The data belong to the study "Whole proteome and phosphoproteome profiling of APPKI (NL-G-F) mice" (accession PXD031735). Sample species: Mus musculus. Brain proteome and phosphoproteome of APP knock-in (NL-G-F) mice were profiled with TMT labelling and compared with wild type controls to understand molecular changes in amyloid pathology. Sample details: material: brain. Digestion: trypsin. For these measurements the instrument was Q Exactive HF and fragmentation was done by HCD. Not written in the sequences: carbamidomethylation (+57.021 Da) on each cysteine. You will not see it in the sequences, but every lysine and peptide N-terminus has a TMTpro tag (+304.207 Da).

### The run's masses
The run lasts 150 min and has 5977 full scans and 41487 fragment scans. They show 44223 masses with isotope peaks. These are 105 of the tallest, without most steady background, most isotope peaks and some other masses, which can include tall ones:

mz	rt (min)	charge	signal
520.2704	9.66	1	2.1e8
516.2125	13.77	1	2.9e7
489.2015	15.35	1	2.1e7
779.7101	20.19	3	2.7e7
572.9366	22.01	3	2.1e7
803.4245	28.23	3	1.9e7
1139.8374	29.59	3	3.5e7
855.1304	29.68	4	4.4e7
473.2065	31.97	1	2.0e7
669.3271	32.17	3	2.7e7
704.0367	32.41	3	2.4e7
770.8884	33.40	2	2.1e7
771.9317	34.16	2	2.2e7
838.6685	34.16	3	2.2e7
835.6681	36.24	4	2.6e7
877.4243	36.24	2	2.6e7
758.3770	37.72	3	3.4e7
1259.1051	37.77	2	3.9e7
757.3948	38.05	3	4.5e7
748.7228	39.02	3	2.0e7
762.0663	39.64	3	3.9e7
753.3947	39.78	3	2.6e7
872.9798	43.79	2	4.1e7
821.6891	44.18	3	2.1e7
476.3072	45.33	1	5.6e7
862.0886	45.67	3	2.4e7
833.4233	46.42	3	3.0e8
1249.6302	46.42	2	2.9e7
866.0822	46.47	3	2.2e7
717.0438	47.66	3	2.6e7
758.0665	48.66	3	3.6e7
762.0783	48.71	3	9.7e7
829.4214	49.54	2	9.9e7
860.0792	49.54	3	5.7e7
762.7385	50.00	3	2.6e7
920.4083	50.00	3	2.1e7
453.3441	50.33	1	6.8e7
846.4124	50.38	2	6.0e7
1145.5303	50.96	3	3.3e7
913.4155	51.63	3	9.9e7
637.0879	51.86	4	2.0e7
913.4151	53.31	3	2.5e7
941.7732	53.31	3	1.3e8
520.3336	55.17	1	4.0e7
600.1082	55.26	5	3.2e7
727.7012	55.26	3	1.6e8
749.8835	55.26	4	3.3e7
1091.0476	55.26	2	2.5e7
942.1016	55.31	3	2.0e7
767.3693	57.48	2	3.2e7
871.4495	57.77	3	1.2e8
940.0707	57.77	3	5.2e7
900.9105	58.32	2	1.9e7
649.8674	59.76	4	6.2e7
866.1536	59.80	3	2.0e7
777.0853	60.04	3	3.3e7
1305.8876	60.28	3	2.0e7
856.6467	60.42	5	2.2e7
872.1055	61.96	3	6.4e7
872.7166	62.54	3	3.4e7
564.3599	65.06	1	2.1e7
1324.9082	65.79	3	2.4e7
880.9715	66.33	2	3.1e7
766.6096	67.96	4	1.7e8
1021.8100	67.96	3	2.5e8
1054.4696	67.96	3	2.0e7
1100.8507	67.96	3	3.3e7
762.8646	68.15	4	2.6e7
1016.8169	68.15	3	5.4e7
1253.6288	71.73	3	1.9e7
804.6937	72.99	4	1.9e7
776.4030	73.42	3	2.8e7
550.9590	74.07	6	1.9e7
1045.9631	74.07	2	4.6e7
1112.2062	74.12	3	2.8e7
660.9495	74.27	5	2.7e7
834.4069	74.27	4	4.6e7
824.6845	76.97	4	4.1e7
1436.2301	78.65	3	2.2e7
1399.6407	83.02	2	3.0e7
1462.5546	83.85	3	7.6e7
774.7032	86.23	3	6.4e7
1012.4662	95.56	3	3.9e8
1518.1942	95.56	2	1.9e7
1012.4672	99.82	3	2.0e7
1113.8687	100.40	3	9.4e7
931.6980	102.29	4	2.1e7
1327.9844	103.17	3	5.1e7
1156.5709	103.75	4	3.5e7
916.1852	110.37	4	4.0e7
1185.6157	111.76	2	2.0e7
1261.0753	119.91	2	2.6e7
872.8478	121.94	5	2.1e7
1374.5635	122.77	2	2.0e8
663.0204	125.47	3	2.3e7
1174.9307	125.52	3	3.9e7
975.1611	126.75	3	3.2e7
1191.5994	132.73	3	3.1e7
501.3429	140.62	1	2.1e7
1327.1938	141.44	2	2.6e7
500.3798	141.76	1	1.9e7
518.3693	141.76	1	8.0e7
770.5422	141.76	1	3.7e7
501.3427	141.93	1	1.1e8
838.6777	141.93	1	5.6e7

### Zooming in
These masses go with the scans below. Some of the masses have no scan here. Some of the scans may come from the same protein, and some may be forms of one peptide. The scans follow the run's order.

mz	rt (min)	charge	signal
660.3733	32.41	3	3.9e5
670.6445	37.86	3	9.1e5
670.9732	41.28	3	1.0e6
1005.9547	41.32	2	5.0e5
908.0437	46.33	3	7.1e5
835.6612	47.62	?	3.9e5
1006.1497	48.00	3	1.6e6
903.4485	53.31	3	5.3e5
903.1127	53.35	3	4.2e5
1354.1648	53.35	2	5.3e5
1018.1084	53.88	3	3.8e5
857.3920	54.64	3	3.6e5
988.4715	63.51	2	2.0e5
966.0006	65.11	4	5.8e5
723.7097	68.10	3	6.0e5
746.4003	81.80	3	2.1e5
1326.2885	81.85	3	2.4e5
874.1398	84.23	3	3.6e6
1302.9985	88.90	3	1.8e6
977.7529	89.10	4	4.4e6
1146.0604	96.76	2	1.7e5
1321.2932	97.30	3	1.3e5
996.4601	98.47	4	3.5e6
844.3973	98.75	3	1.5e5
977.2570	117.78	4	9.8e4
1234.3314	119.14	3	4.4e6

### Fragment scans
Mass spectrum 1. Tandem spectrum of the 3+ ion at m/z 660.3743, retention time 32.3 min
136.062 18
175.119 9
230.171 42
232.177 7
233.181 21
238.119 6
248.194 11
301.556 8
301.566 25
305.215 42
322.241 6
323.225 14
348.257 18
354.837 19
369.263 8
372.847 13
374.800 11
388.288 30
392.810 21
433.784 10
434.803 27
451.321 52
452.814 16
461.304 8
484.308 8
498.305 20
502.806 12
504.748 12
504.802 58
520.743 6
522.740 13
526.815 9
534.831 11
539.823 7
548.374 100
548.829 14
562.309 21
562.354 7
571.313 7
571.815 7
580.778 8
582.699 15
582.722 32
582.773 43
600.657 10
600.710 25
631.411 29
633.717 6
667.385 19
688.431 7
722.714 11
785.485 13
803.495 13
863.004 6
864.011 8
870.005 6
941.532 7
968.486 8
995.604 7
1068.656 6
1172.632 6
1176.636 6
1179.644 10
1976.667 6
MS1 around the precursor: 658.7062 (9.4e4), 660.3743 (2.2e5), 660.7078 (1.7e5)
Ion assignments:
| m/z | ion |
|---|---|
| 451.32 | y1 |
| 548.37 | y2 |
| 803.50 | y5 |
| 369.26 | b1++ |
| 433.78 | b2++ |
| 995.60 | b3 |
| 498.31 | b3++ |
| 631.41 | y3-H2O |
| 688.43 | y4-H2O |
| 785.49 | y5-H2O |
| 539.82 | b4-H3PO4++ |
| 667.39 | b7-H3PO4++ |
| 305.22 | intact tag |
ID: KEET[Phospho]PGTPK 50%; alternatively KEETPGT[Phospho]PK 50%

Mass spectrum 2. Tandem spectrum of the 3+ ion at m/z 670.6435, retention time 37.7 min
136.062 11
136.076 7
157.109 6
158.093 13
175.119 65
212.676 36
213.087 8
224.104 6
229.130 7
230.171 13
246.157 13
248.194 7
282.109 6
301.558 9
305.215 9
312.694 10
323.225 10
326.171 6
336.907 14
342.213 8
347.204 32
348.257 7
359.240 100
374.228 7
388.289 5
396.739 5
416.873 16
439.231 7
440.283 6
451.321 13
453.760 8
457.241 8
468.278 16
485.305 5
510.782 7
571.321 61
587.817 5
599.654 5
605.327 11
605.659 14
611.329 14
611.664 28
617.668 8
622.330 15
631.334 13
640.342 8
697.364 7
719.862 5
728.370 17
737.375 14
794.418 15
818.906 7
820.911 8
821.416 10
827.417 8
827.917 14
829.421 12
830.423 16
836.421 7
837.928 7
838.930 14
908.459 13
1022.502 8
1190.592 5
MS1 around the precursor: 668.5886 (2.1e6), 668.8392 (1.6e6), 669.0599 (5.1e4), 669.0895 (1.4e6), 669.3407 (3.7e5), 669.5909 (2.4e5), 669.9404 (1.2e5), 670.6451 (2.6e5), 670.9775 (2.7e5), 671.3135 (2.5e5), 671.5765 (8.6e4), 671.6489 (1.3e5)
Ion assignments:
| m/z | ion |
|---|---|
| 175.12 | y1 |
| 246.16 | y2 |
| 359.24 | y3 |
| 571.32 | y5 |
| 468.28 | b1 |
| 312.69 | b2++ |
| 157.11 | y1-H2O |
| 158.09 | y1-NH3 |
| 229.13 | y2-NH3 |
| 342.21 | y3-NH3 |
| 457.24 | y4-NH3 |
| 640.34 | y6-H3PO4 |
| 697.36 | y7-H3PO4 |
| 794.42 | y8-H3PO4 |
| 908.46 | y10-H3PO4 |
| 1022.50 | y11-H3PO4 |
| 347.20 | b3-H3PO4++ |
| 396.74 | b4-H3PO4++ |
| 453.76 | b5-H3PO4++ |
| 510.78 | b7-H3PO4++ |
| 587.82 | b9-H3PO4++ |
| 440.28 | a1 |
| 213.09 | internal-PD |
| 326.17 | internal-PDL |
| 136.08 | imm(Y) |
| 305.22 | intact tag |
ID: YRS[Phospho]VNGGPGS[Phospho]PDLAR 99%

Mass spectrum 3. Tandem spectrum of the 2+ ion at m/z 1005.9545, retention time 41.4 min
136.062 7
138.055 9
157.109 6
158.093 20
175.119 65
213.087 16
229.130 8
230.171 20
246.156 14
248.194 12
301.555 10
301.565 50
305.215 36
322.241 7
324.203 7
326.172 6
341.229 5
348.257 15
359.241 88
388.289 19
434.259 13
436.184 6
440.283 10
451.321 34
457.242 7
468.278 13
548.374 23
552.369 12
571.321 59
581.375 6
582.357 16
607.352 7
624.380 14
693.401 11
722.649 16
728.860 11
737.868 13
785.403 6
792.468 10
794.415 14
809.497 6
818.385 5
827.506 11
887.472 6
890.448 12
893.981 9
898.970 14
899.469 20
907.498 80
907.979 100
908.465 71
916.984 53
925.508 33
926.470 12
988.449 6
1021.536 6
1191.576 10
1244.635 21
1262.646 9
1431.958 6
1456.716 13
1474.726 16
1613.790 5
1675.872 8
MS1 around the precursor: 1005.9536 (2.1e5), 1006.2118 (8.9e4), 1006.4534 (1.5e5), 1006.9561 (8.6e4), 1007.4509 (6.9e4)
Against scan 2, the neutral mass is about 0.99 Da heavier. Recurring here: that scan's b1, y1, y2, y3 and y5.
Ion assignments:
| m/z | ion |
|---|---|
| 175.12 | y1 |
| 246.16 | y2 |
| 359.24 | y3 |
| 571.32 | y5 |
| 468.28 | b1 |
| 624.38 | b2 |
| 890.45 | b4 |
| 157.11 | y1-H2O |
| 158.09 | y1-NH3 |
| 229.13 | y2-NH3 |
| 341.23 | y3-H2O |
| 457.24 | y4-NH3 |
| 794.42 | y8-H3PO4 |
| 908.47 | y10-H3PO4 |
| 607.35 | b2-NH3 |
| 693.40 | b3-H3PO4 |
| 792.47 | b4-H3PO4 |
| 907.50 | b5-H3PO4 |
| 988.45 | b5-NH3 |
| 1021.54 | b7-H3PO4 |
| 440.28 | a1 |
| 213.09 | internal-PD |
| 326.17 | internal-PDL |
| 305.22 | intact tag |
ID: YRS[Phospho]VN[Deamidated]GGPGS[Phospho]PDLAR 90%

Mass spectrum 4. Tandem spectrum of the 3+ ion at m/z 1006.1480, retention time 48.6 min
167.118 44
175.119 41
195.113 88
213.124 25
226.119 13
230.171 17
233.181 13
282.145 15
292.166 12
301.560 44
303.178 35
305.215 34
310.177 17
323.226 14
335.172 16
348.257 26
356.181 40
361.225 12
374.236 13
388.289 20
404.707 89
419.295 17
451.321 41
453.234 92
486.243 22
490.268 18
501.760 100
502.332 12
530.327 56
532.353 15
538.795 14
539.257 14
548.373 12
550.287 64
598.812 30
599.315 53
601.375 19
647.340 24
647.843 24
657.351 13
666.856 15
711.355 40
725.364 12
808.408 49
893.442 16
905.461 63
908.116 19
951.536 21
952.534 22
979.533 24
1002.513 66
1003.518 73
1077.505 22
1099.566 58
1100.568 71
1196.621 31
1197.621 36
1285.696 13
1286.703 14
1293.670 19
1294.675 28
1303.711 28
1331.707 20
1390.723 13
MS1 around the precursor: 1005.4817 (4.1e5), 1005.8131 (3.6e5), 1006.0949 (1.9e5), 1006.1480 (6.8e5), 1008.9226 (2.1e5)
Ion assignments:
| m/z | ion |
|---|---|
| 175.12 | y1 |
| 303.18 | y2 |
| 532.35 | b2 |
| 1077.51 | b7 |
| 539.26 | b7++ |
| 486.24 | y5-H3PO4 |
| 711.36 | y7-H3PO4 |
| 356.18 | y7-H3PO4++ |
| 808.41 | y8-H3PO4 |
| 404.71 | y8-H3PO4++ |
| 905.46 | y9-H3PO4 |
| 453.23 | y9-H3PO4++ |
| 1002.51 | y10-H3PO4 |
| 501.76 | y10-H3PO4++ |
| 1099.57 | y11-H3PO4 |
| 550.29 | y11-H3PO4++ |
| 1196.62 | y12-H3PO4 |
| 598.81 | y12-H3PO4++ |
| 1293.67 | y13-H3PO4 |
| 647.34 | y13-H3PO4++ |
| 1390.72 | y14-H3PO4 |
| 601.38 | b3-H3PO4 |
| 979.53 | b7-H3PO4 |
| 490.27 | b7-H3PO4++ |
| 538.80 | b8-H3PO4++ |
| 1331.71 | b11-H3PO4 |
| 348.26 | a1 |
| 167.12 | internal-PP-CO |
| 195.11 | internal-PP |
| 226.12 | internal-PQ |
| 282.15 | internal-PPS |
| 292.17 | internal-PPP |
| 305.22 | intact tag |
| 599.32 | y12-H3PO4++ isotope |
| 647.84 | y13-H3PO4++ isotope |
| 1003.52 | y10-H3PO4 isotope |
| 1100.57 | y11-H3PO4 isotope |
| 1197.62 | y12-H3PO4 isotope |
| 1294.68 | y13-H3PO4 isotope |
ID: ARS[Phospho]SYGAPPSAPPPPPPPPPQGGS[Phospho]QR picked at isotope +2 70%; alternatively ARSS[Phospho]YGAPPSAPPPPPPPPPQGGS[Phospho]QR picked at isotope +2 25%

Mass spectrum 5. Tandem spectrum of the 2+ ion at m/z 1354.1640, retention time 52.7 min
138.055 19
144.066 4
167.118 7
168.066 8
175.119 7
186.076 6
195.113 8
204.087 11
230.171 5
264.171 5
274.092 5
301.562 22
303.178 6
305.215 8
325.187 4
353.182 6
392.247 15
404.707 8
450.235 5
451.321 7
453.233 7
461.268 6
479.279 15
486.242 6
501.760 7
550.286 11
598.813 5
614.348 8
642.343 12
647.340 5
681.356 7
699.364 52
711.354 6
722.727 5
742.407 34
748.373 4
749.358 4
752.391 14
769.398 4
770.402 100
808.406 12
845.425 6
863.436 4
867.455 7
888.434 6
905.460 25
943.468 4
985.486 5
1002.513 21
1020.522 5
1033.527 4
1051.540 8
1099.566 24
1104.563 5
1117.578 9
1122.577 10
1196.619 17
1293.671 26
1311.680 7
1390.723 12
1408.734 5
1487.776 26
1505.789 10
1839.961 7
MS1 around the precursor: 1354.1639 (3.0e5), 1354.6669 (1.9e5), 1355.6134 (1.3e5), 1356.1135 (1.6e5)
Ion assignments:
| m/z | ion |
|---|---|
| 175.12 | y1 |
| 303.18 | y2 |
| 392.25 | b1 |
| 479.28 | b2 |
| 642.34 | b3 |
| 699.36 | b4 |
| 770.40 | b5 |
| 867.46 | b6 |
| 1051.54 | b8 |
| 1122.58 | b9 |
| 486.24 | y5-H3PO4 |
| 711.35 | y7-H3PO4 |
| 808.41 | y8-H3PO4 |
| 905.46 | y9-H3PO4 |
| 1002.51 | y10-H3PO4 |
| 1099.57 | y11-H3PO4 |
| 1196.62 | y12-H3PO4 |
| 598.81 | y12-H3PO4++ |
| 1293.67 | y13-H3PO4 |
| 647.34 | y13-H3PO4++ |
| 1390.72 | y14-H3PO4 |
| 1487.78 | y15-H3PO4 |
| 1839.96 | y19-H3PO4 |
| 461.27 | b2-H2O |
| 681.36 | b4-H2O |
| 752.39 | b5-H2O |
| 1033.53 | b8-H2O |
| 1104.56 | b9-H2O |
| 614.35 | a3 |
| 742.41 | a5 |
| 167.12 | internal-PP-CO |
| 195.11 | internal-PP |
| 353.18 | internal-APPS |
| 450.24 | internal-PPSAP |
| 305.22 | intact tag |
ID: SSYGAPPSAPPPPPPPPPQGGS[Phospho]QR 99%

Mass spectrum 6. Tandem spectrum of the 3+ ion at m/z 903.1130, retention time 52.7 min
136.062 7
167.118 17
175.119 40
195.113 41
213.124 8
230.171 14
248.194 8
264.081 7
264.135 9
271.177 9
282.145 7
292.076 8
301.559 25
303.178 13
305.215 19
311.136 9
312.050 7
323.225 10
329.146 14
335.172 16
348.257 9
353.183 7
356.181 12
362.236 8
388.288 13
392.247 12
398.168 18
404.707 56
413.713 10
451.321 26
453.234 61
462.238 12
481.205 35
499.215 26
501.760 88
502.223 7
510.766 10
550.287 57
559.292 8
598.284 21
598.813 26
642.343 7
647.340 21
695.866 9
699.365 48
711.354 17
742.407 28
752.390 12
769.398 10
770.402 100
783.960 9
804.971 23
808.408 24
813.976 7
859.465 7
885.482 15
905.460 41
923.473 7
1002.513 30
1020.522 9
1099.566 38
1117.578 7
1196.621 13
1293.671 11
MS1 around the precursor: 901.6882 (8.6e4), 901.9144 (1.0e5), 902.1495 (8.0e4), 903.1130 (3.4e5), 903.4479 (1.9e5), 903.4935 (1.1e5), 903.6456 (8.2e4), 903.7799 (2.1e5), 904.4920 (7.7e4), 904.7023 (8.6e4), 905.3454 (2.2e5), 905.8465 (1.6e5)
The same neutral mass as scan 5, at another charge and at about the same time. The peaks in common include that scan's b1, b3, b4, b5, y1 and y2.
Ion assignments:
| m/z | ion |
|---|---|
| 175.12 | y1 |
| 303.18 | y2 |
| 502.22 | y9++ |
| 392.25 | b1 |
| 642.34 | b3 |
| 699.37 | b4 |
| 770.40 | b5 |
| 711.35 | y7-H3PO4 |
| 356.18 | y7-H3PO4++ |
| 808.41 | y8-H3PO4 |
| 404.71 | y8-H3PO4++ |
| 905.46 | y9-H3PO4 |
| 453.23 | y9-H3PO4++ |
| 1002.51 | y10-H3PO4 |
| 501.76 | y10-H3PO4++ |
| 1099.57 | y11-H3PO4 |
| 550.29 | y11-H3PO4++ |
| 1196.62 | y12-H3PO4 |
| 598.81 | y12-H3PO4++ |
| 1293.67 | y13-H3PO4 |
| 647.34 | y13-H3PO4++ |
| 695.87 | y14-H3PO4++ |
| 752.39 | b5-H2O |
| 742.41 | a5 |
| 167.12 | internal-PP-CO |
| 195.11 | internal-PP |
| 264.14 | internal-PPS-H2O |
| 282.15 | internal-PPS |
| 353.18 | internal-APPS |
| 305.22 | intact tag |
ID: SSYGAPPSAPPPPPPPPPQGGS[Phospho]QR 99%

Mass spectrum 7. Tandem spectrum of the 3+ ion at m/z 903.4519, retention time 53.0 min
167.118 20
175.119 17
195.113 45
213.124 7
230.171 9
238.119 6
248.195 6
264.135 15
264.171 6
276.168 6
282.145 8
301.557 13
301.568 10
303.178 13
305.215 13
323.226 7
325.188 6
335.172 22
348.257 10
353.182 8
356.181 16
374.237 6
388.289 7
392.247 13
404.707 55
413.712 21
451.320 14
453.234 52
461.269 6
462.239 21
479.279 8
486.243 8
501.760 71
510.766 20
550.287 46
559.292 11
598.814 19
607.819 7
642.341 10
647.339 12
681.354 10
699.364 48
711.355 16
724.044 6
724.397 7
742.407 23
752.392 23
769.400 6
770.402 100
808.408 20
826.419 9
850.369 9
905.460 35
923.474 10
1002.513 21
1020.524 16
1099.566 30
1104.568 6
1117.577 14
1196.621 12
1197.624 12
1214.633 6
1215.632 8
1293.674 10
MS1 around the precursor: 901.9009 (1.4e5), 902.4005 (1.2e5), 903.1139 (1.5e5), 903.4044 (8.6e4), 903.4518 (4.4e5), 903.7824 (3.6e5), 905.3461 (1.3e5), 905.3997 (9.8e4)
Ion assignments:
| m/z | ion |
|---|---|
| 175.12 | y1 |
| 303.18 | y2 |
| 826.42 | y8 |
| 413.71 | y8++ |
| 923.47 | y9 |
| 462.24 | y9++ |
| 1020.52 | y10 |
| 510.77 | y10++ |
| 1117.58 | y11 |
| 559.29 | y11++ |
| 1214.63 | y12 |
| 607.82 | y12++ |
| 392.25 | b1 |
| 479.28 | b2 |
| 642.34 | b3 |
| 699.36 | b4 |
| 770.40 | b5 |
| 486.24 | y5-H2O |
| 711.36 | y7-H2O |
| 356.18 | y7-H2O++ |
| 808.41 | y8-H2O |
| 404.71 | y8-H2O++ |
| 905.46 | y9-H2O |
| 453.23 | y9-H2O++ |
| 1002.51 | y10-H2O |
| 501.76 | y10-H2O++ |
| 1099.57 | y11-H2O |
| 550.29 | y11-H2O++ |
| 1196.62 | y12-H2O |
| 598.81 | y12-H2O++ |
| 1293.67 | y13-H2O |
| 647.34 | y13-H2O++ |
| 461.27 | b2-H2O |
| 681.35 | b4-H2O |
| 752.39 | b5-H2O |
| 1104.57 | b9-H3PO4 |
| 742.41 | a5 |
| 167.12 | internal-PP-CO |
| 195.11 | internal-PP |
| 305.22 | intact tag |
| 1197.62 | y12-H2O isotope |
| 1215.63 | y12 isotope |
ID: SSYGAPPS[Phospho]APPPPPPPPPQGGSQR picked at isotope +1 65%; alternatively SSYGAPPSAPPPPPPPPPQGGS[Phospho]QR picked at isotope +1 35%

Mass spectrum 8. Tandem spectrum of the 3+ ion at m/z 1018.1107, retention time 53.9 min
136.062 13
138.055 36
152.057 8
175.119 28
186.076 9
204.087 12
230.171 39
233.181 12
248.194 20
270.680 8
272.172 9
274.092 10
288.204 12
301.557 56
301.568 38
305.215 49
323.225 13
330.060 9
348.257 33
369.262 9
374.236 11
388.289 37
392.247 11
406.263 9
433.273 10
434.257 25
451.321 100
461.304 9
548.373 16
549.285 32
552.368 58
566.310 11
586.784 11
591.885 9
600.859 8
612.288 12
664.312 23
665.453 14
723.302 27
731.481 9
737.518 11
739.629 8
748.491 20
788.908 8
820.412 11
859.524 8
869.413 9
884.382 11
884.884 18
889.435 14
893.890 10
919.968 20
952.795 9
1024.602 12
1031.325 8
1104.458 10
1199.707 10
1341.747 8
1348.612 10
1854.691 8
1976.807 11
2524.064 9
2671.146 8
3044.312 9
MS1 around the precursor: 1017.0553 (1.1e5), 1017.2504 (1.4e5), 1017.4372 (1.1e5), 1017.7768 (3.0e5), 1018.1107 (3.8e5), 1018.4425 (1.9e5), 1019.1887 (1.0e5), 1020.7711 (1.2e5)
Ion assignments:
| m/z | ion |
|---|---|
| 451.32 | y1 |
| 552.37 | y2 |
| 665.45 | y3 |
| 434.26 | b1 |
| 549.29 | b2 |
| 664.31 | b3 |
| 820.41 | b4 |
| 586.78 | b7++ |
| 748.49 | y4-CH4SO |
| 1024.60 | y6-CH4SO |
| 889.44 | b5-H2O |
| 406.26 | a1 |
| 305.22 | intact tag |
ID: EDDRSQHS[Phospho]S[Phospho]GNGNDFEM[Oxidation]ITK picked at isotope +1 55%; alternatively EDDRS[Phospho]QHS[Phospho]SGNGNDFEM[Oxidation]ITK picked at isotope +1 15%; alternatively EDDRS[Phospho]QHSS[Phospho]GNGNDFEM[Oxidation]ITK picked at isotope +1 10%; alternatively something else 20%

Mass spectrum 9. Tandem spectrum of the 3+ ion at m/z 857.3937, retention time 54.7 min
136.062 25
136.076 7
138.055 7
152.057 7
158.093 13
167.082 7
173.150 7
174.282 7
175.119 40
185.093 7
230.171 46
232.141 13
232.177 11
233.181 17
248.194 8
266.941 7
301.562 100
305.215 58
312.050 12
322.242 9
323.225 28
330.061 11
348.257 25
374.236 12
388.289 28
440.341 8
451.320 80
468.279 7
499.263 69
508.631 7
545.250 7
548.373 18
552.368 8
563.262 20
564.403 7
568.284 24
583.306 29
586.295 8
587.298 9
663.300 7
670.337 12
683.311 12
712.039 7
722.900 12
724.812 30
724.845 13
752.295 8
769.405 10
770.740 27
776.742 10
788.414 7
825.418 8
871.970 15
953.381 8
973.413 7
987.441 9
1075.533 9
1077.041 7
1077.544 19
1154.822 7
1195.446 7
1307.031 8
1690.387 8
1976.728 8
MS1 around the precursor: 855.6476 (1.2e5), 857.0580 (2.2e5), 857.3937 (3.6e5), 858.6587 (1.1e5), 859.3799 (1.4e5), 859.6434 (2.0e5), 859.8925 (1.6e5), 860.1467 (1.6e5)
Ion assignments:
| m/z | ion |
|---|---|
| 175.12 | y1 |
| 232.14 | y2 |
| 563.26 | y5 |
| 468.28 | b1 |
| 583.31 | b2 |
| 670.34 | b3 |
| 769.41 | b4 |
| 722.90 | b7++ |
| 158.09 | y1-NH3 |
| 499.26 | y5-CH4SO |
| 545.25 | y5-H2O |
| 136.08 | imm(Y) |
| 305.22 | intact tag |
ID: YDSVNEKLS[Phospho]DS[Phospho]PSM[Oxidation]GR picked at isotope +1 85%; alternatively something else 15%

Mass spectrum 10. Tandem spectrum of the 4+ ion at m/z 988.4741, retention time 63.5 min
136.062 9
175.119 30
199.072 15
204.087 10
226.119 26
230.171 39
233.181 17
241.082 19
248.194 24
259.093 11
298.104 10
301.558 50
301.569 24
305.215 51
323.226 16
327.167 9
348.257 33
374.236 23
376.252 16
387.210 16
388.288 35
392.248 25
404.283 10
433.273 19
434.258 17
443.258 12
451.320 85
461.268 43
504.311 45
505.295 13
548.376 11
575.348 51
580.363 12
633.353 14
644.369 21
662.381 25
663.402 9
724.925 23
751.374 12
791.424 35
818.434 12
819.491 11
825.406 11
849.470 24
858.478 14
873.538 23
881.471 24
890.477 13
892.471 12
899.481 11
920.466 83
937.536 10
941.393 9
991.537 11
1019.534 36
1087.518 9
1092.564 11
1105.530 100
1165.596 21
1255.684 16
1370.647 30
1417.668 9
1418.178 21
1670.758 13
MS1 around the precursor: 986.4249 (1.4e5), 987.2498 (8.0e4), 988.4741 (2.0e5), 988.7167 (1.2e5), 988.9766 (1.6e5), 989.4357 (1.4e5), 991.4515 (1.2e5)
Ion assignments:
| m/z | ion |
|---|---|
| 175.12 | y1 |
| 226.12 | y3++ |
| 751.37 | y6 |
| 1105.53 | y9 |
| 1370.65 | y11 |
| 376.25 | b1 |
| 433.27 | b2 |
| 504.31 | b3 |
| 575.35 | b4 |
| 662.38 | b5 |
| 791.42 | b6 |
| 920.47 | b7 |
| 1019.53 | b8 |
| 1087.52 | y9-H2O |
| 1417.67 | y26-H3PO4++ |
| 644.37 | b5-H2O |
| 1092.56 | b20-H3PO4++ |
| 348.26 | a1 |
| 892.47 | a7 |
| 991.54 | a8 |
| 327.17 | internal-PQT |
| 305.22 | intact tag |
| 1418.18 | y26-H3PO4++ isotope |
ID: AGAASEEVPQTS[Phospho]LSSARPGTPSDHQPQEATQFER 20%; alternatively AGAASEEVPQTSLS[Phospho]SARPGTPSDHQPQEATQFER 15%; alternatively AGAASEEVPQTSLSSARPGT[Phospho]PSDHQPQEATQFER 15%; alternatively AGAASEEVPQTSLSS[Phospho]ARPGTPSDHQPQEATQFER 15%; alternatively something else 35%

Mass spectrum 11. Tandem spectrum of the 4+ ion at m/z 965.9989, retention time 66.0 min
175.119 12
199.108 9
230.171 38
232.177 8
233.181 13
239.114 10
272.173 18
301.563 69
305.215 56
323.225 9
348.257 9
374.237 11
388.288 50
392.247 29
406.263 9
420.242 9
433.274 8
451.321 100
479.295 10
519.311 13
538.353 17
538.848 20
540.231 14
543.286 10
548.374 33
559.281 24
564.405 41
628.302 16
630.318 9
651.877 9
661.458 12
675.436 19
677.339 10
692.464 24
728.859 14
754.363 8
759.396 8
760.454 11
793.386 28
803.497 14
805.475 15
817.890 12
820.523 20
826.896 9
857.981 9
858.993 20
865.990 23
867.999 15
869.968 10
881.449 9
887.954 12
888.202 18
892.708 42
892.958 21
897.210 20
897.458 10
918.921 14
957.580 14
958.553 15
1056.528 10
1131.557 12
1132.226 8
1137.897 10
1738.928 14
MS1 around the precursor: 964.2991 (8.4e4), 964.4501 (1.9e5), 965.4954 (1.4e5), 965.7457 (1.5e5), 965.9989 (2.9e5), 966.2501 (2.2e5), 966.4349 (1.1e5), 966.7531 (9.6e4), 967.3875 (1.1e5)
Ion assignments: nothing assigned
ID: no peptide assigned

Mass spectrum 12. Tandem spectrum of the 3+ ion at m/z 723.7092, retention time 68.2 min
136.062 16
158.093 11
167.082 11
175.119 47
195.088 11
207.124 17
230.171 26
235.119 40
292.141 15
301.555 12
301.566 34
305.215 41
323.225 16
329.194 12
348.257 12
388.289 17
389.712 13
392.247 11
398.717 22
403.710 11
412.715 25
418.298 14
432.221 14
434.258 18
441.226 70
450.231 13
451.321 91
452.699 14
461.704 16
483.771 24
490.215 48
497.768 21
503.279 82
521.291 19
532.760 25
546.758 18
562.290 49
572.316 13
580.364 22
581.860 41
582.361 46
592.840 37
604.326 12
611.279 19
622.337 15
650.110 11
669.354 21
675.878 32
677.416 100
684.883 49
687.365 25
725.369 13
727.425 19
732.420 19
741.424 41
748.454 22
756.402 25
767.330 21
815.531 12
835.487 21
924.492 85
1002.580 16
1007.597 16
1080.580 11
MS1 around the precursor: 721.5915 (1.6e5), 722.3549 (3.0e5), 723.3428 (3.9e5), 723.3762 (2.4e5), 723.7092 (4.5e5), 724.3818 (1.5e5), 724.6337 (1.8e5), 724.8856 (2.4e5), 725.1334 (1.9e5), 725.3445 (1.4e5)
Ion assignments:
| m/z | ion |
|---|---|
| 451.32 | y1 |
| 580.36 | y2 |
| 677.42 | y3 |
| 748.45 | y4 |
| 835.49 | y5 |
| 434.26 | b1 |
| 461.70 | b5++ |
| 490.22 | b6++ |
| 546.76 | b7++ |
| 611.28 | b8++ |
| 503.28 | b2-H3PO4 |
| 687.37 | b4-H3PO4 |
| 767.33 | b4-H2O |
| 412.72 | b5-H3PO4++ |
| 452.70 | b5-H2O++ |
| 441.23 | b6-H3PO4++ |
| 497.77 | b7-H3PO4++ |
| 562.29 | b8-H3PO4++ |
| 305.22 | intact tag |
ID: ES[Phospho]PSHGLELSAPEK 70%; alternatively ESPS[Phospho]HGLELSAPEK 25%

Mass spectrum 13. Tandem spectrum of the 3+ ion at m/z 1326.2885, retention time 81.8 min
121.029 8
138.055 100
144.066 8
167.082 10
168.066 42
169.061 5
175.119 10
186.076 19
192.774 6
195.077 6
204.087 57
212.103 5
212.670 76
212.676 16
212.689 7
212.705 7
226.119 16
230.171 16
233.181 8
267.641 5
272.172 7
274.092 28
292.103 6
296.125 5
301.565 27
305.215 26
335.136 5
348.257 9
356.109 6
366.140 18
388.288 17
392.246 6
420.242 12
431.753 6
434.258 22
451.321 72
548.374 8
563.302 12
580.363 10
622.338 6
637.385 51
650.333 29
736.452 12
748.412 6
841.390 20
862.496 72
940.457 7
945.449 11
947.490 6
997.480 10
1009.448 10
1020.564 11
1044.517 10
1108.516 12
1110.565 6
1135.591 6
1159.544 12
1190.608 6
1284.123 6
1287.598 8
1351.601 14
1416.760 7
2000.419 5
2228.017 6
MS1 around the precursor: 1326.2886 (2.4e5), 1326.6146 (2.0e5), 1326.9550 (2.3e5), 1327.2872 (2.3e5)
Ion assignments:
| m/z | ion |
|---|---|
| 451.32 | y1 |
| 580.36 | y2 |
| 637.39 | y3 |
| 862.50 | y5 |
| 431.75 | y5++ |
| 1020.56 | y7 |
| 1135.59 | y8 |
| 434.26 | b1 |
| 563.30 | b2 |
| 650.33 | b3 |
| 1009.45 | b6 |
| 1108.52 | b7 |
| 1351.60 | b9 |
| 748.41 | y4-NH3 |
| 1416.76 | y11-H3PO4 |
| 945.45 | b6-CH4SO |
| 1044.52 | b7-CH4SO |
| 1159.54 | b8-CH4SO |
| 1287.60 | b9-CH4SO |
| 622.34 | a3 |
| 305.22 | intact tag |
ID: EESPM[Oxidation]DVDQPSPSAQDTQSIVIS[Phospho]DGTPQGEK 65%; alternatively EESPM[Oxidation]DVDQPS[Phospho]PSAQDTQSIVISDGTPQGEK 15%; alternatively something else 20%

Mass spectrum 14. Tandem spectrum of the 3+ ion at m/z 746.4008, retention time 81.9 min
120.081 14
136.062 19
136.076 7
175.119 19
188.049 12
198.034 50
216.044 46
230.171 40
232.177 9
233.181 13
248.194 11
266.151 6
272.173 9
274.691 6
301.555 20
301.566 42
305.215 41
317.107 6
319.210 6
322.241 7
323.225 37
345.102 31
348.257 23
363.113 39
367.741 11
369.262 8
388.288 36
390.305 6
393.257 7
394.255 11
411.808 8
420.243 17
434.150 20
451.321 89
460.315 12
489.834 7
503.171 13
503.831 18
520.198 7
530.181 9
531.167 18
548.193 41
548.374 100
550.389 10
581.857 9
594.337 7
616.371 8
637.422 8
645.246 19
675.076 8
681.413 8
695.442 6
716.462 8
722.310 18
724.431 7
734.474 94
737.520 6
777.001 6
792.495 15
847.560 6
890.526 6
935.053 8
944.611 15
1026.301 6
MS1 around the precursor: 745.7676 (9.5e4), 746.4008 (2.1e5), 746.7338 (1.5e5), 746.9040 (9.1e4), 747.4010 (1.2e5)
Ion assignments:
| m/z | ion |
|---|---|
| 451.32 | y1 |
| 548.37 | y2 |
| 274.69 | y2++ |
| 695.44 | y3 |
| 792.50 | y4 |
| 737.52 | b1 |
| 369.26 | b1++ |
| 460.32 | b3-H3PO4++ |
| 503.83 | b4-H3PO4++ |
| 120.08 | imm(F) |
| 305.22 | intact tag |
ID: KIS[Phospho]SSSS[Phospho]PFPK 60%; alternatively KIS[Phospho]SS[Phospho]SSPFPK 15%; alternatively KIS[Phospho]SSS[Phospho]SPFPK 15%; alternatively KISS[Phospho]SSS[Phospho]PFPK 5%

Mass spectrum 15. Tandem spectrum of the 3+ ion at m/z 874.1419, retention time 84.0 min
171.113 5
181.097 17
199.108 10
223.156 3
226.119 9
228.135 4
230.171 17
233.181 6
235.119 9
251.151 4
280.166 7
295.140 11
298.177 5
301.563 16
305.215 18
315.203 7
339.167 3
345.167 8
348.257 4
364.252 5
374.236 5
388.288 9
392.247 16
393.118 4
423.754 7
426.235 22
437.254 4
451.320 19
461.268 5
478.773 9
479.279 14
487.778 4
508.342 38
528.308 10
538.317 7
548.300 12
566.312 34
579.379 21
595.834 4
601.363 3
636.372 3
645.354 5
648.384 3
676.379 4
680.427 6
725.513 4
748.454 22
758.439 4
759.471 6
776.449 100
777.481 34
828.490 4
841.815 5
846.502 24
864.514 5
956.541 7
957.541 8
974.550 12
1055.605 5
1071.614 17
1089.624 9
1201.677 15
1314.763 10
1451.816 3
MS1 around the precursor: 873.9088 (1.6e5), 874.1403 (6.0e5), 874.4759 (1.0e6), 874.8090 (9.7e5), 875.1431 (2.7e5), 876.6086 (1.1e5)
Ion assignments:
| m/z | ion |
|---|---|
| 451.32 | y1 |
| 508.34 | y2 |
| 579.38 | y3 |
| 680.43 | y4 |
| 777.48 | y5 |
| 392.25 | b1 |
| 479.28 | b2 |
| 566.31 | b3 |
| 776.45 | b5 |
| 974.55 | b7 |
| 1201.68 | b9 |
| 1314.76 | b10 |
| 1451.82 | b11 |
| 759.47 | y5-H2O |
| 846.50 | y6-H3PO4 |
| 423.75 | y6-H3PO4++ |
| 1071.61 | y8-H3PO4 |
| 461.27 | b2-H2O |
| 548.30 | b3-H2O |
| 645.35 | b4-H2O |
| 758.44 | b5-H2O |
| 956.54 | b7-H2O |
| 1055.61 | b8-H2O |
| 364.25 | a1 |
| 538.32 | a3 |
| 748.45 | a5 |
| 171.11 | internal-PT-CO |
| 181.10 | internal-PT-H2O |
| 199.11 | internal-PT |
| 223.16 | internal-LH-CO |
| 226.12 | internal-PQ |
| 228.14 | internal-VQ |
| 235.12 | internal-HP |
| 251.15 | internal-LH |
| 280.17 | internal-SPL-H2O |
| 298.18 | internal-SPL |
| 393.12 | internal-PQS[Phospho] |
| 426.24 | internal-PTVQ |
| 636.37 | internal-PLPTVQ |
| 676.38 | internal-PTVQLH |
| 305.22 | intact tag |
| 957.54 | b7-H2O isotope |
ID: SSSPLPTVQLHPQS[Phospho]PTAGK 99%

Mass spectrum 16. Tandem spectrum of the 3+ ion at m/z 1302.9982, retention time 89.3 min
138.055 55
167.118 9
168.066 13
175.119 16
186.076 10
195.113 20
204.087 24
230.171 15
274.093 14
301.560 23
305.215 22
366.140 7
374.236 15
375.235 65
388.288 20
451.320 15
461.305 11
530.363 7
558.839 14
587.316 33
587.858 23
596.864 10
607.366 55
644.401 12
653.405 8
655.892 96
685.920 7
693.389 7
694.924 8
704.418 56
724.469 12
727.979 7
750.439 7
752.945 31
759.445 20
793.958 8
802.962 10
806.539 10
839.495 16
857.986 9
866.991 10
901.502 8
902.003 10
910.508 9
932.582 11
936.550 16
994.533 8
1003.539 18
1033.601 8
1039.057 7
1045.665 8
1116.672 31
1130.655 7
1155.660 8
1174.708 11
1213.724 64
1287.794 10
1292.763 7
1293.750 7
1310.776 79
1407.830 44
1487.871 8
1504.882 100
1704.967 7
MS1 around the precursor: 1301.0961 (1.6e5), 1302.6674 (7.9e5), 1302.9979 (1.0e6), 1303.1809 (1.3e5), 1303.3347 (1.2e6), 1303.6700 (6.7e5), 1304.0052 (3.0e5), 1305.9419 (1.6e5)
Ion assignments:
| m/z | ion |
|---|---|
| 175.12 | y1 |
| 375.24 | y3 |
| 587.32 | y5 |
| 1116.67 | y7 |
| 558.84 | y7++ |
| 1213.72 | y8 |
| 607.37 | y8++ |
| 1310.78 | y9 |
| 655.89 | y9++ |
| 1407.83 | y10 |
| 704.42 | y10++ |
| 1504.88 | y11 |
| 752.95 | y11++ |
| 1704.97 | y13 |
| 1292.76 | y9-H2O |
| 1293.75 | y9-NH3 |
| 806.54 | b2-H3PO4 |
| 596.86 | b6-H3PO4++ |
| 653.41 | b7-H3PO4++ |
| 693.39 | b7-H2O++ |
| 167.12 | internal-PP-CO |
| 195.11 | internal-PP |
| 530.36 | internal-PK |
| 724.47 | internal-PPPK |
| 839.50 | internal-PPKPD |
| 936.55 | internal-PPPKPD |
| 305.22 | intact tag |
ID: S[Phospho]KGSLEITES[Phospho]QSADAEPPPPPKPDLSR picked at isotope +1 35%; alternatively S[Phospho]KGSLEITESQS[Phospho]ADAEPPPPPKPDLSR picked at isotope +1 30%; alternatively S[Phospho]KGSLEIT[Phospho]ESQSADAEPPPPPKPDLSR picked at isotope +1 25%

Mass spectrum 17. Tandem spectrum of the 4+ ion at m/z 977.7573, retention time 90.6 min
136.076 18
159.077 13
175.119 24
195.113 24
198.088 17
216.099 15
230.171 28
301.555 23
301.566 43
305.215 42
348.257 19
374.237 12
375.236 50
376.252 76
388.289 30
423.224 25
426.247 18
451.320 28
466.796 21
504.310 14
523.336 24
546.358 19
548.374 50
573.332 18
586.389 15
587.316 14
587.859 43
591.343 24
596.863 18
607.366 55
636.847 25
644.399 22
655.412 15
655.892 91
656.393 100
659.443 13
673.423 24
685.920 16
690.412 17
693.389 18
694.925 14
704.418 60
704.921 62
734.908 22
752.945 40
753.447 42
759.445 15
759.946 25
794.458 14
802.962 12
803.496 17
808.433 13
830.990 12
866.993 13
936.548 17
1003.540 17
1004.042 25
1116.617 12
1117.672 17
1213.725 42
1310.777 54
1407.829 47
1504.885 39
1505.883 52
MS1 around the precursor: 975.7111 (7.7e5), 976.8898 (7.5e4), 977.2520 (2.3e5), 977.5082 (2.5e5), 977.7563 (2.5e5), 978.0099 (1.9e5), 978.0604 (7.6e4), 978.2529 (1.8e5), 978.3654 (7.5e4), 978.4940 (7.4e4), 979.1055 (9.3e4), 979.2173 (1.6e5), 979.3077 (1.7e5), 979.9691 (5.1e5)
Ion assignments:
| m/z | ion |
|---|---|
| 175.12 | y1 |
| 375.24 | y3 |
| 587.32 | y5 |
| 1213.73 | y8 |
| 607.37 | y8++ |
| 1310.78 | y9 |
| 655.89 | y9++ |
| 1407.83 | y10 |
| 704.42 | y10++ |
| 1504.89 | y11 |
| 752.95 | y11++ |
| 636.85 | b6-H3PO4++ |
| 693.39 | b7-H3PO4++ |
| 936.55 | internal-PPPKPD |
| 305.22 | intact tag |
| 656.39 | y9++ isotope |
| 704.92 | y10++ isotope |
| 753.45 | y11++ isotope |
| 1505.88 | y11 isotope |
ID: S[Phospho]KGS[Phospho]LEITESQSADAEPPPPPKPDLSR picked at isotope +2 85%; alternatively something else 15%

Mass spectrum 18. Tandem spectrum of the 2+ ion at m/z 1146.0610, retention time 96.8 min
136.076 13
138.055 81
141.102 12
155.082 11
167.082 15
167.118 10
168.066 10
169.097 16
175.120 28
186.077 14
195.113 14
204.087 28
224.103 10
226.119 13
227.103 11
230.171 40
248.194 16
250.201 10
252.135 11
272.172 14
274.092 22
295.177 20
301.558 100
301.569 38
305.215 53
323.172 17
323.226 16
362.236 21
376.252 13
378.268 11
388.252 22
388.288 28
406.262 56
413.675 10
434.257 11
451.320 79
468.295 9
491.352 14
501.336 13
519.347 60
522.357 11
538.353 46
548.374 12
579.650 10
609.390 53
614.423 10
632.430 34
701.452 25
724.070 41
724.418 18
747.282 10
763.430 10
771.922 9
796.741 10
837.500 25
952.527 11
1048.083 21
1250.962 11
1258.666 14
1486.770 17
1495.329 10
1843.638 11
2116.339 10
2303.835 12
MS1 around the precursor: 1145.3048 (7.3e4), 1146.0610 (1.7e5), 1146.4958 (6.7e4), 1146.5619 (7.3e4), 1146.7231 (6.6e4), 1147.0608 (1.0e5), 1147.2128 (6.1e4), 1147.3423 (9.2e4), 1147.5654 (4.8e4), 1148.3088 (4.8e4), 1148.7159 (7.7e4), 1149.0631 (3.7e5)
Ion assignments:
| m/z | ion |
|---|---|
| 451.32 | y1 |
| 538.35 | y2 |
| 609.39 | y3 |
| 724.42 | y4 |
| 837.50 | y5 |
| 952.53 | y6 |
| 406.26 | b1 |
| 519.35 | b2 |
| 632.43 | b3 |
| 501.34 | b2-H2O |
| 614.42 | b3-H2O |
| 701.45 | b4-H3PO4 |
| 378.27 | a1 |
| 491.35 | a2 |
| 305.22 | intact tag |
ID: TLLS[Phospho]T[Phospho]SGGSADIDASK 35%; alternatively TLLS[Phospho]TS[Phospho]GGSADIDASK 30%; alternatively TLLS[Phospho]TSGGS[Phospho]ADIDASK 25%; alternatively TLLST[Phospho]S[Phospho]GGSADIDASK 5%

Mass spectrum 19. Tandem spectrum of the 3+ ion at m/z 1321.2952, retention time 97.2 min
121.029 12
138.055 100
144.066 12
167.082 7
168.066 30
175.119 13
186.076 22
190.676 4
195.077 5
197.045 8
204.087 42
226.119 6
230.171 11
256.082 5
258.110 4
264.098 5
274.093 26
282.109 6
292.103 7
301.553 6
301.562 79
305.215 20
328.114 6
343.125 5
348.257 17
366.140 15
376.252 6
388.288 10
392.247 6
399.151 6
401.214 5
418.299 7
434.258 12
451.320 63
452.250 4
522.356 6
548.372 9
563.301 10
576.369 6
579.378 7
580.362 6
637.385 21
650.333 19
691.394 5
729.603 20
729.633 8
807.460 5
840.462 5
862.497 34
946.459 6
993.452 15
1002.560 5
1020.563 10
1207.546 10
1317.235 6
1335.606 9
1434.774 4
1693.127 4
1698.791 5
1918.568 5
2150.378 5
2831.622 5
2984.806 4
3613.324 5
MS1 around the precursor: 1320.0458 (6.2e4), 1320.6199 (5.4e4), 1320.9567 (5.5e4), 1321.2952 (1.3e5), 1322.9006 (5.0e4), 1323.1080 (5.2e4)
Ion assignments:
| m/z | ion |
|---|---|
| 451.32 | y1 |
| 580.36 | y2 |
| 637.39 | y3 |
| 862.50 | y5 |
| 1020.56 | y7 |
| 1434.77 | y11 |
| 434.26 | b1 |
| 563.30 | b2 |
| 650.33 | b3 |
| 993.45 | b6 |
| 1207.55 | b8 |
| 1335.61 | b9 |
| 1002.56 | y7-H2O |
| 305.22 | intact tag |
ID: EESPMDVDQPS[Phospho]PSAQDTQSIVISDGTPQGEK picked at isotope +1 60%; alternatively EESPMDVDQPSPS[Phospho]AQDTQSIVISDGTPQGEK picked at isotope +1 10%; alternatively EESPMDVDQPSPSAQDTQS[Phospho]IVISDGTPQGEK picked at isotope +1 10%; alternatively EESPMDVDQPSPSAQDT[Phospho]QSIVISDGTPQGEK picked at isotope +1 5%; alternatively something else 15%

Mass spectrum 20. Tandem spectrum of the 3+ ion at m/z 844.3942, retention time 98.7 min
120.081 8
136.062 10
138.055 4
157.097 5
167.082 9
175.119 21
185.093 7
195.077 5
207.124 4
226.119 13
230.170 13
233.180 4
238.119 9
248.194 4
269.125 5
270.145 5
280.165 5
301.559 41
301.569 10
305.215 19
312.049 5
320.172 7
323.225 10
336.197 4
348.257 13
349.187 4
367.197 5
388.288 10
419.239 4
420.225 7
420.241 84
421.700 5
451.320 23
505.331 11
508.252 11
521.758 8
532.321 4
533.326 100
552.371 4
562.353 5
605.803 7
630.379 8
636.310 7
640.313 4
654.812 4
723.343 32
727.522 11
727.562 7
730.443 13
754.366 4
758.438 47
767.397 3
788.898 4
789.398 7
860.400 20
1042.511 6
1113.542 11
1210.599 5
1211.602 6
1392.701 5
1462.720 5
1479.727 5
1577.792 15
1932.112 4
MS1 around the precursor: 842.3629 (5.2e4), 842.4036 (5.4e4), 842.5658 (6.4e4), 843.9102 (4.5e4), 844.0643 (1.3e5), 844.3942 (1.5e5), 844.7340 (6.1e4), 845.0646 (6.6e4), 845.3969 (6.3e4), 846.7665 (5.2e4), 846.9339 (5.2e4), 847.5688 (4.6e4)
Ion assignments:
| m/z | ion |
|---|---|
| 175.12 | y1 |
| 226.12 | y3++ |
| 508.25 | y4 |
| 636.31 | y5 |
| 723.34 | y6 |
| 860.40 | y7 |
| 420.24 | b1 |
| 533.33 | b2 |
| 630.38 | b3 |
| 758.44 | b4 |
| 421.70 | y7-H2O++ |
| 1042.51 | y9-H3PO4 |
| 521.76 | y9-H3PO4++ |
| 1113.54 | y10-H3PO4 |
| 1210.60 | y11-H3PO4 |
| 605.80 | y11-H3PO4++ |
| 505.33 | a2 |
| 730.44 | a4 |
| 157.10 | internal-PS-CO |
| 167.08 | internal-PS-H2O |
| 185.09 | internal-PS |
| 120.08 | imm(F) |
| 305.22 | intact tag |
| 1211.60 | y11-H3PO4 isotope |
ID: DLPQPSLS[Phospho]PAS[Phospho]LHSQGFER picked at isotope +1 75%; alternatively DLPQPS[Phospho]LSPAS[Phospho]LHSQGFER picked at isotope +1 25%

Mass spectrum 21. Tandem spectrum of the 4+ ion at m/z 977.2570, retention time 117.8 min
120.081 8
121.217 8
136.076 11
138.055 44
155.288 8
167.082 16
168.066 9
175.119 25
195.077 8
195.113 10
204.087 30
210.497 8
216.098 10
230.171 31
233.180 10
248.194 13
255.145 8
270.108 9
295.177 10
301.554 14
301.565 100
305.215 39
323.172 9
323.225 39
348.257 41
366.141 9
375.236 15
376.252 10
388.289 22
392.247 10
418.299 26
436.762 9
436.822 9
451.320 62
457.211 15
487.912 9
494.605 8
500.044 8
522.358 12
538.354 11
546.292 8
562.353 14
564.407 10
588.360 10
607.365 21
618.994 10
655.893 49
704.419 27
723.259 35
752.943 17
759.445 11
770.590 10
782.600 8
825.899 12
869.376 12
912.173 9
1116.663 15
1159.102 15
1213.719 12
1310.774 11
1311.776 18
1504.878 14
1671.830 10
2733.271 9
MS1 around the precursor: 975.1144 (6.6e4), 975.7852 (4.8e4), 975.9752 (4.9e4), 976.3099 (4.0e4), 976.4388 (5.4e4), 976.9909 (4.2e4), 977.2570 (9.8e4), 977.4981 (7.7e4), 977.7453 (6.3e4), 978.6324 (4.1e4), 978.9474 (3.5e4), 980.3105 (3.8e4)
Ion assignments:
| m/z | ion |
|---|---|
| 175.12 | y1 |
| 375.24 | y3 |
| 1116.66 | y7 |
| 1213.72 | y8 |
| 607.37 | y8++ |
| 1310.77 | y9 |
| 655.89 | y9++ |
| 704.42 | y10++ |
| 1504.88 | y11 |
| 752.94 | y11++ |
| 392.25 | b1 |
| 305.22 | intact tag |
ID: SKGS[Phospho]LEITES[Phospho]QSADAEPPPPPKPDLSR 25%; alternatively SKGS[Phospho]LEIT[Phospho]ESQSADAEPPPPPKPDLSR 25%; alternatively SKGS[Phospho]LEITESQS[Phospho]ADAEPPPPPKPDLSR 20%; alternatively SKGSLEIT[Phospho]ESQS[Phospho]ADAEPPPPPKPDLSR 5%; alternatively something else 25%

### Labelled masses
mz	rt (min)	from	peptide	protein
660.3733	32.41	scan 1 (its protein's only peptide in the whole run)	KEET[Phospho]PGTPK (site uncertain)	Sec62 (rests on one peptide)
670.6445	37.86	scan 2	YRS[Phospho]VNGGPGS[Phospho]PDLAR	Pcdh7
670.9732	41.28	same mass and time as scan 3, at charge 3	YRS[Phospho]VN[Deamidated]GGPGS[Phospho]PDLAR	Pcdh7
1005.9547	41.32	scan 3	YRS[Phospho]VN[Deamidated]GGPGS[Phospho]PDLAR	Pcdh7
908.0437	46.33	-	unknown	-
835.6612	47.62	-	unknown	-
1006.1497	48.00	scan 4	ARS[Phospho]SYGAPPSAPPPPPPPPPQGGS[Phospho]QR picked at isotope +2 (site uncertain)	Tmem121b
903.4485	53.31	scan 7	SSYGAPPS[Phospho]APPPPPPPPPQGGSQR picked at isotope +1 (site uncertain)	Tmem121b
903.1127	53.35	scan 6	SSYGAPPSAPPPPPPPPPQGGS[Phospho]QR	Tmem121b
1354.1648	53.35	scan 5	SSYGAPPSAPPPPPPPPPQGGS[Phospho]QR	Tmem121b
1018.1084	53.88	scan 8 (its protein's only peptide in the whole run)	EDDRSQHS[Phospho]S[Phospho]GNGNDFEM[Oxidation]ITK picked at isotope +1 (site uncertain)	Sec62 (rests on one peptide)
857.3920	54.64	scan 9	YDSVNEKLS[Phospho]DS[Phospho]PSM[Oxidation]GR picked at isotope +1	Pcdh7
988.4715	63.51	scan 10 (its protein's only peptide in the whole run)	AGAASEEVPQTS[Phospho]LSSARPGTPSDHQPQEATQFER (only a guess)	Gigyf2, if the peptide is right (rests on one peptide)
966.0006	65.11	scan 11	unknown	-
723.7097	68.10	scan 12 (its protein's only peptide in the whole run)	ES[Phospho]PSHGLELSAPEK (site uncertain)	Acsbg1 (rests on one peptide)
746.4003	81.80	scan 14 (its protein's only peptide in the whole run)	KIS[Phospho]SSSS[Phospho]PFPK (site uncertain)	Spry3 (rests on one peptide)
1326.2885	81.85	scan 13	EESPM[Oxidation]DVDQPSPSAQDTQSIVIS[Phospho]DGTPQGEK (uncertain)	Huwe1, if the peptide is right
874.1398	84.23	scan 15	SSSPLPTVQLHPQS[Phospho]PTAGK	Pcdh7
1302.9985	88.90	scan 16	S[Phospho]KGSLEITES[Phospho]QSADAEPPPPPKPDLSR picked at isotope +1 (site uncertain)	Zdhhc5
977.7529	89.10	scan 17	S[Phospho]KGS[Phospho]LEITESQSADAEPPPPPKPDLSR picked at isotope +2	Zdhhc5
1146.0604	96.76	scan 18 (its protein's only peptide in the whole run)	TLLS[Phospho]T[Phospho]SGGSADIDASK (site uncertain)	Lrrc8b (rests on one peptide)
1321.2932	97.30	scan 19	EESPMDVDQPS[Phospho]PSAQDTQSIVISDGTPQGEK picked at isotope +1 (site uncertain)	Huwe1
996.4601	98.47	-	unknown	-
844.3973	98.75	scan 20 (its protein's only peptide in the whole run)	DLPQPSLS[Phospho]PAS[Phospho]LHSQGFER picked at isotope +1 (site uncertain)	Osbpl8 (rests on one peptide)
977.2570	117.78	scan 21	SKGS[Phospho]LEITES[Phospho]QSADAEPPPPPKPDLSR (only a guess)	Zdhhc5, if the peptide is right
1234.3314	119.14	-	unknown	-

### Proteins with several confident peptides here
- Scans 1 and 8: 2 peptides of Translocation protein SEC62 (Sec62, Q8BU14). These scans cover residues 152-160 and 349-368 of its 398 residues.
- Scans 2, 3, 9 and 15: 3 peptides of Protocadherin 7 (Pcdh7, A0A0A6YY83). These scans cover residues 964-994 and 998-1016 of its 1255 residues.
- Scans 4, 5, 6 and 7: 2 peptides of Transmembrane protein 121B (Tmem121b, Q99MX7). These scans cover residues 525-550 of its 572 residues.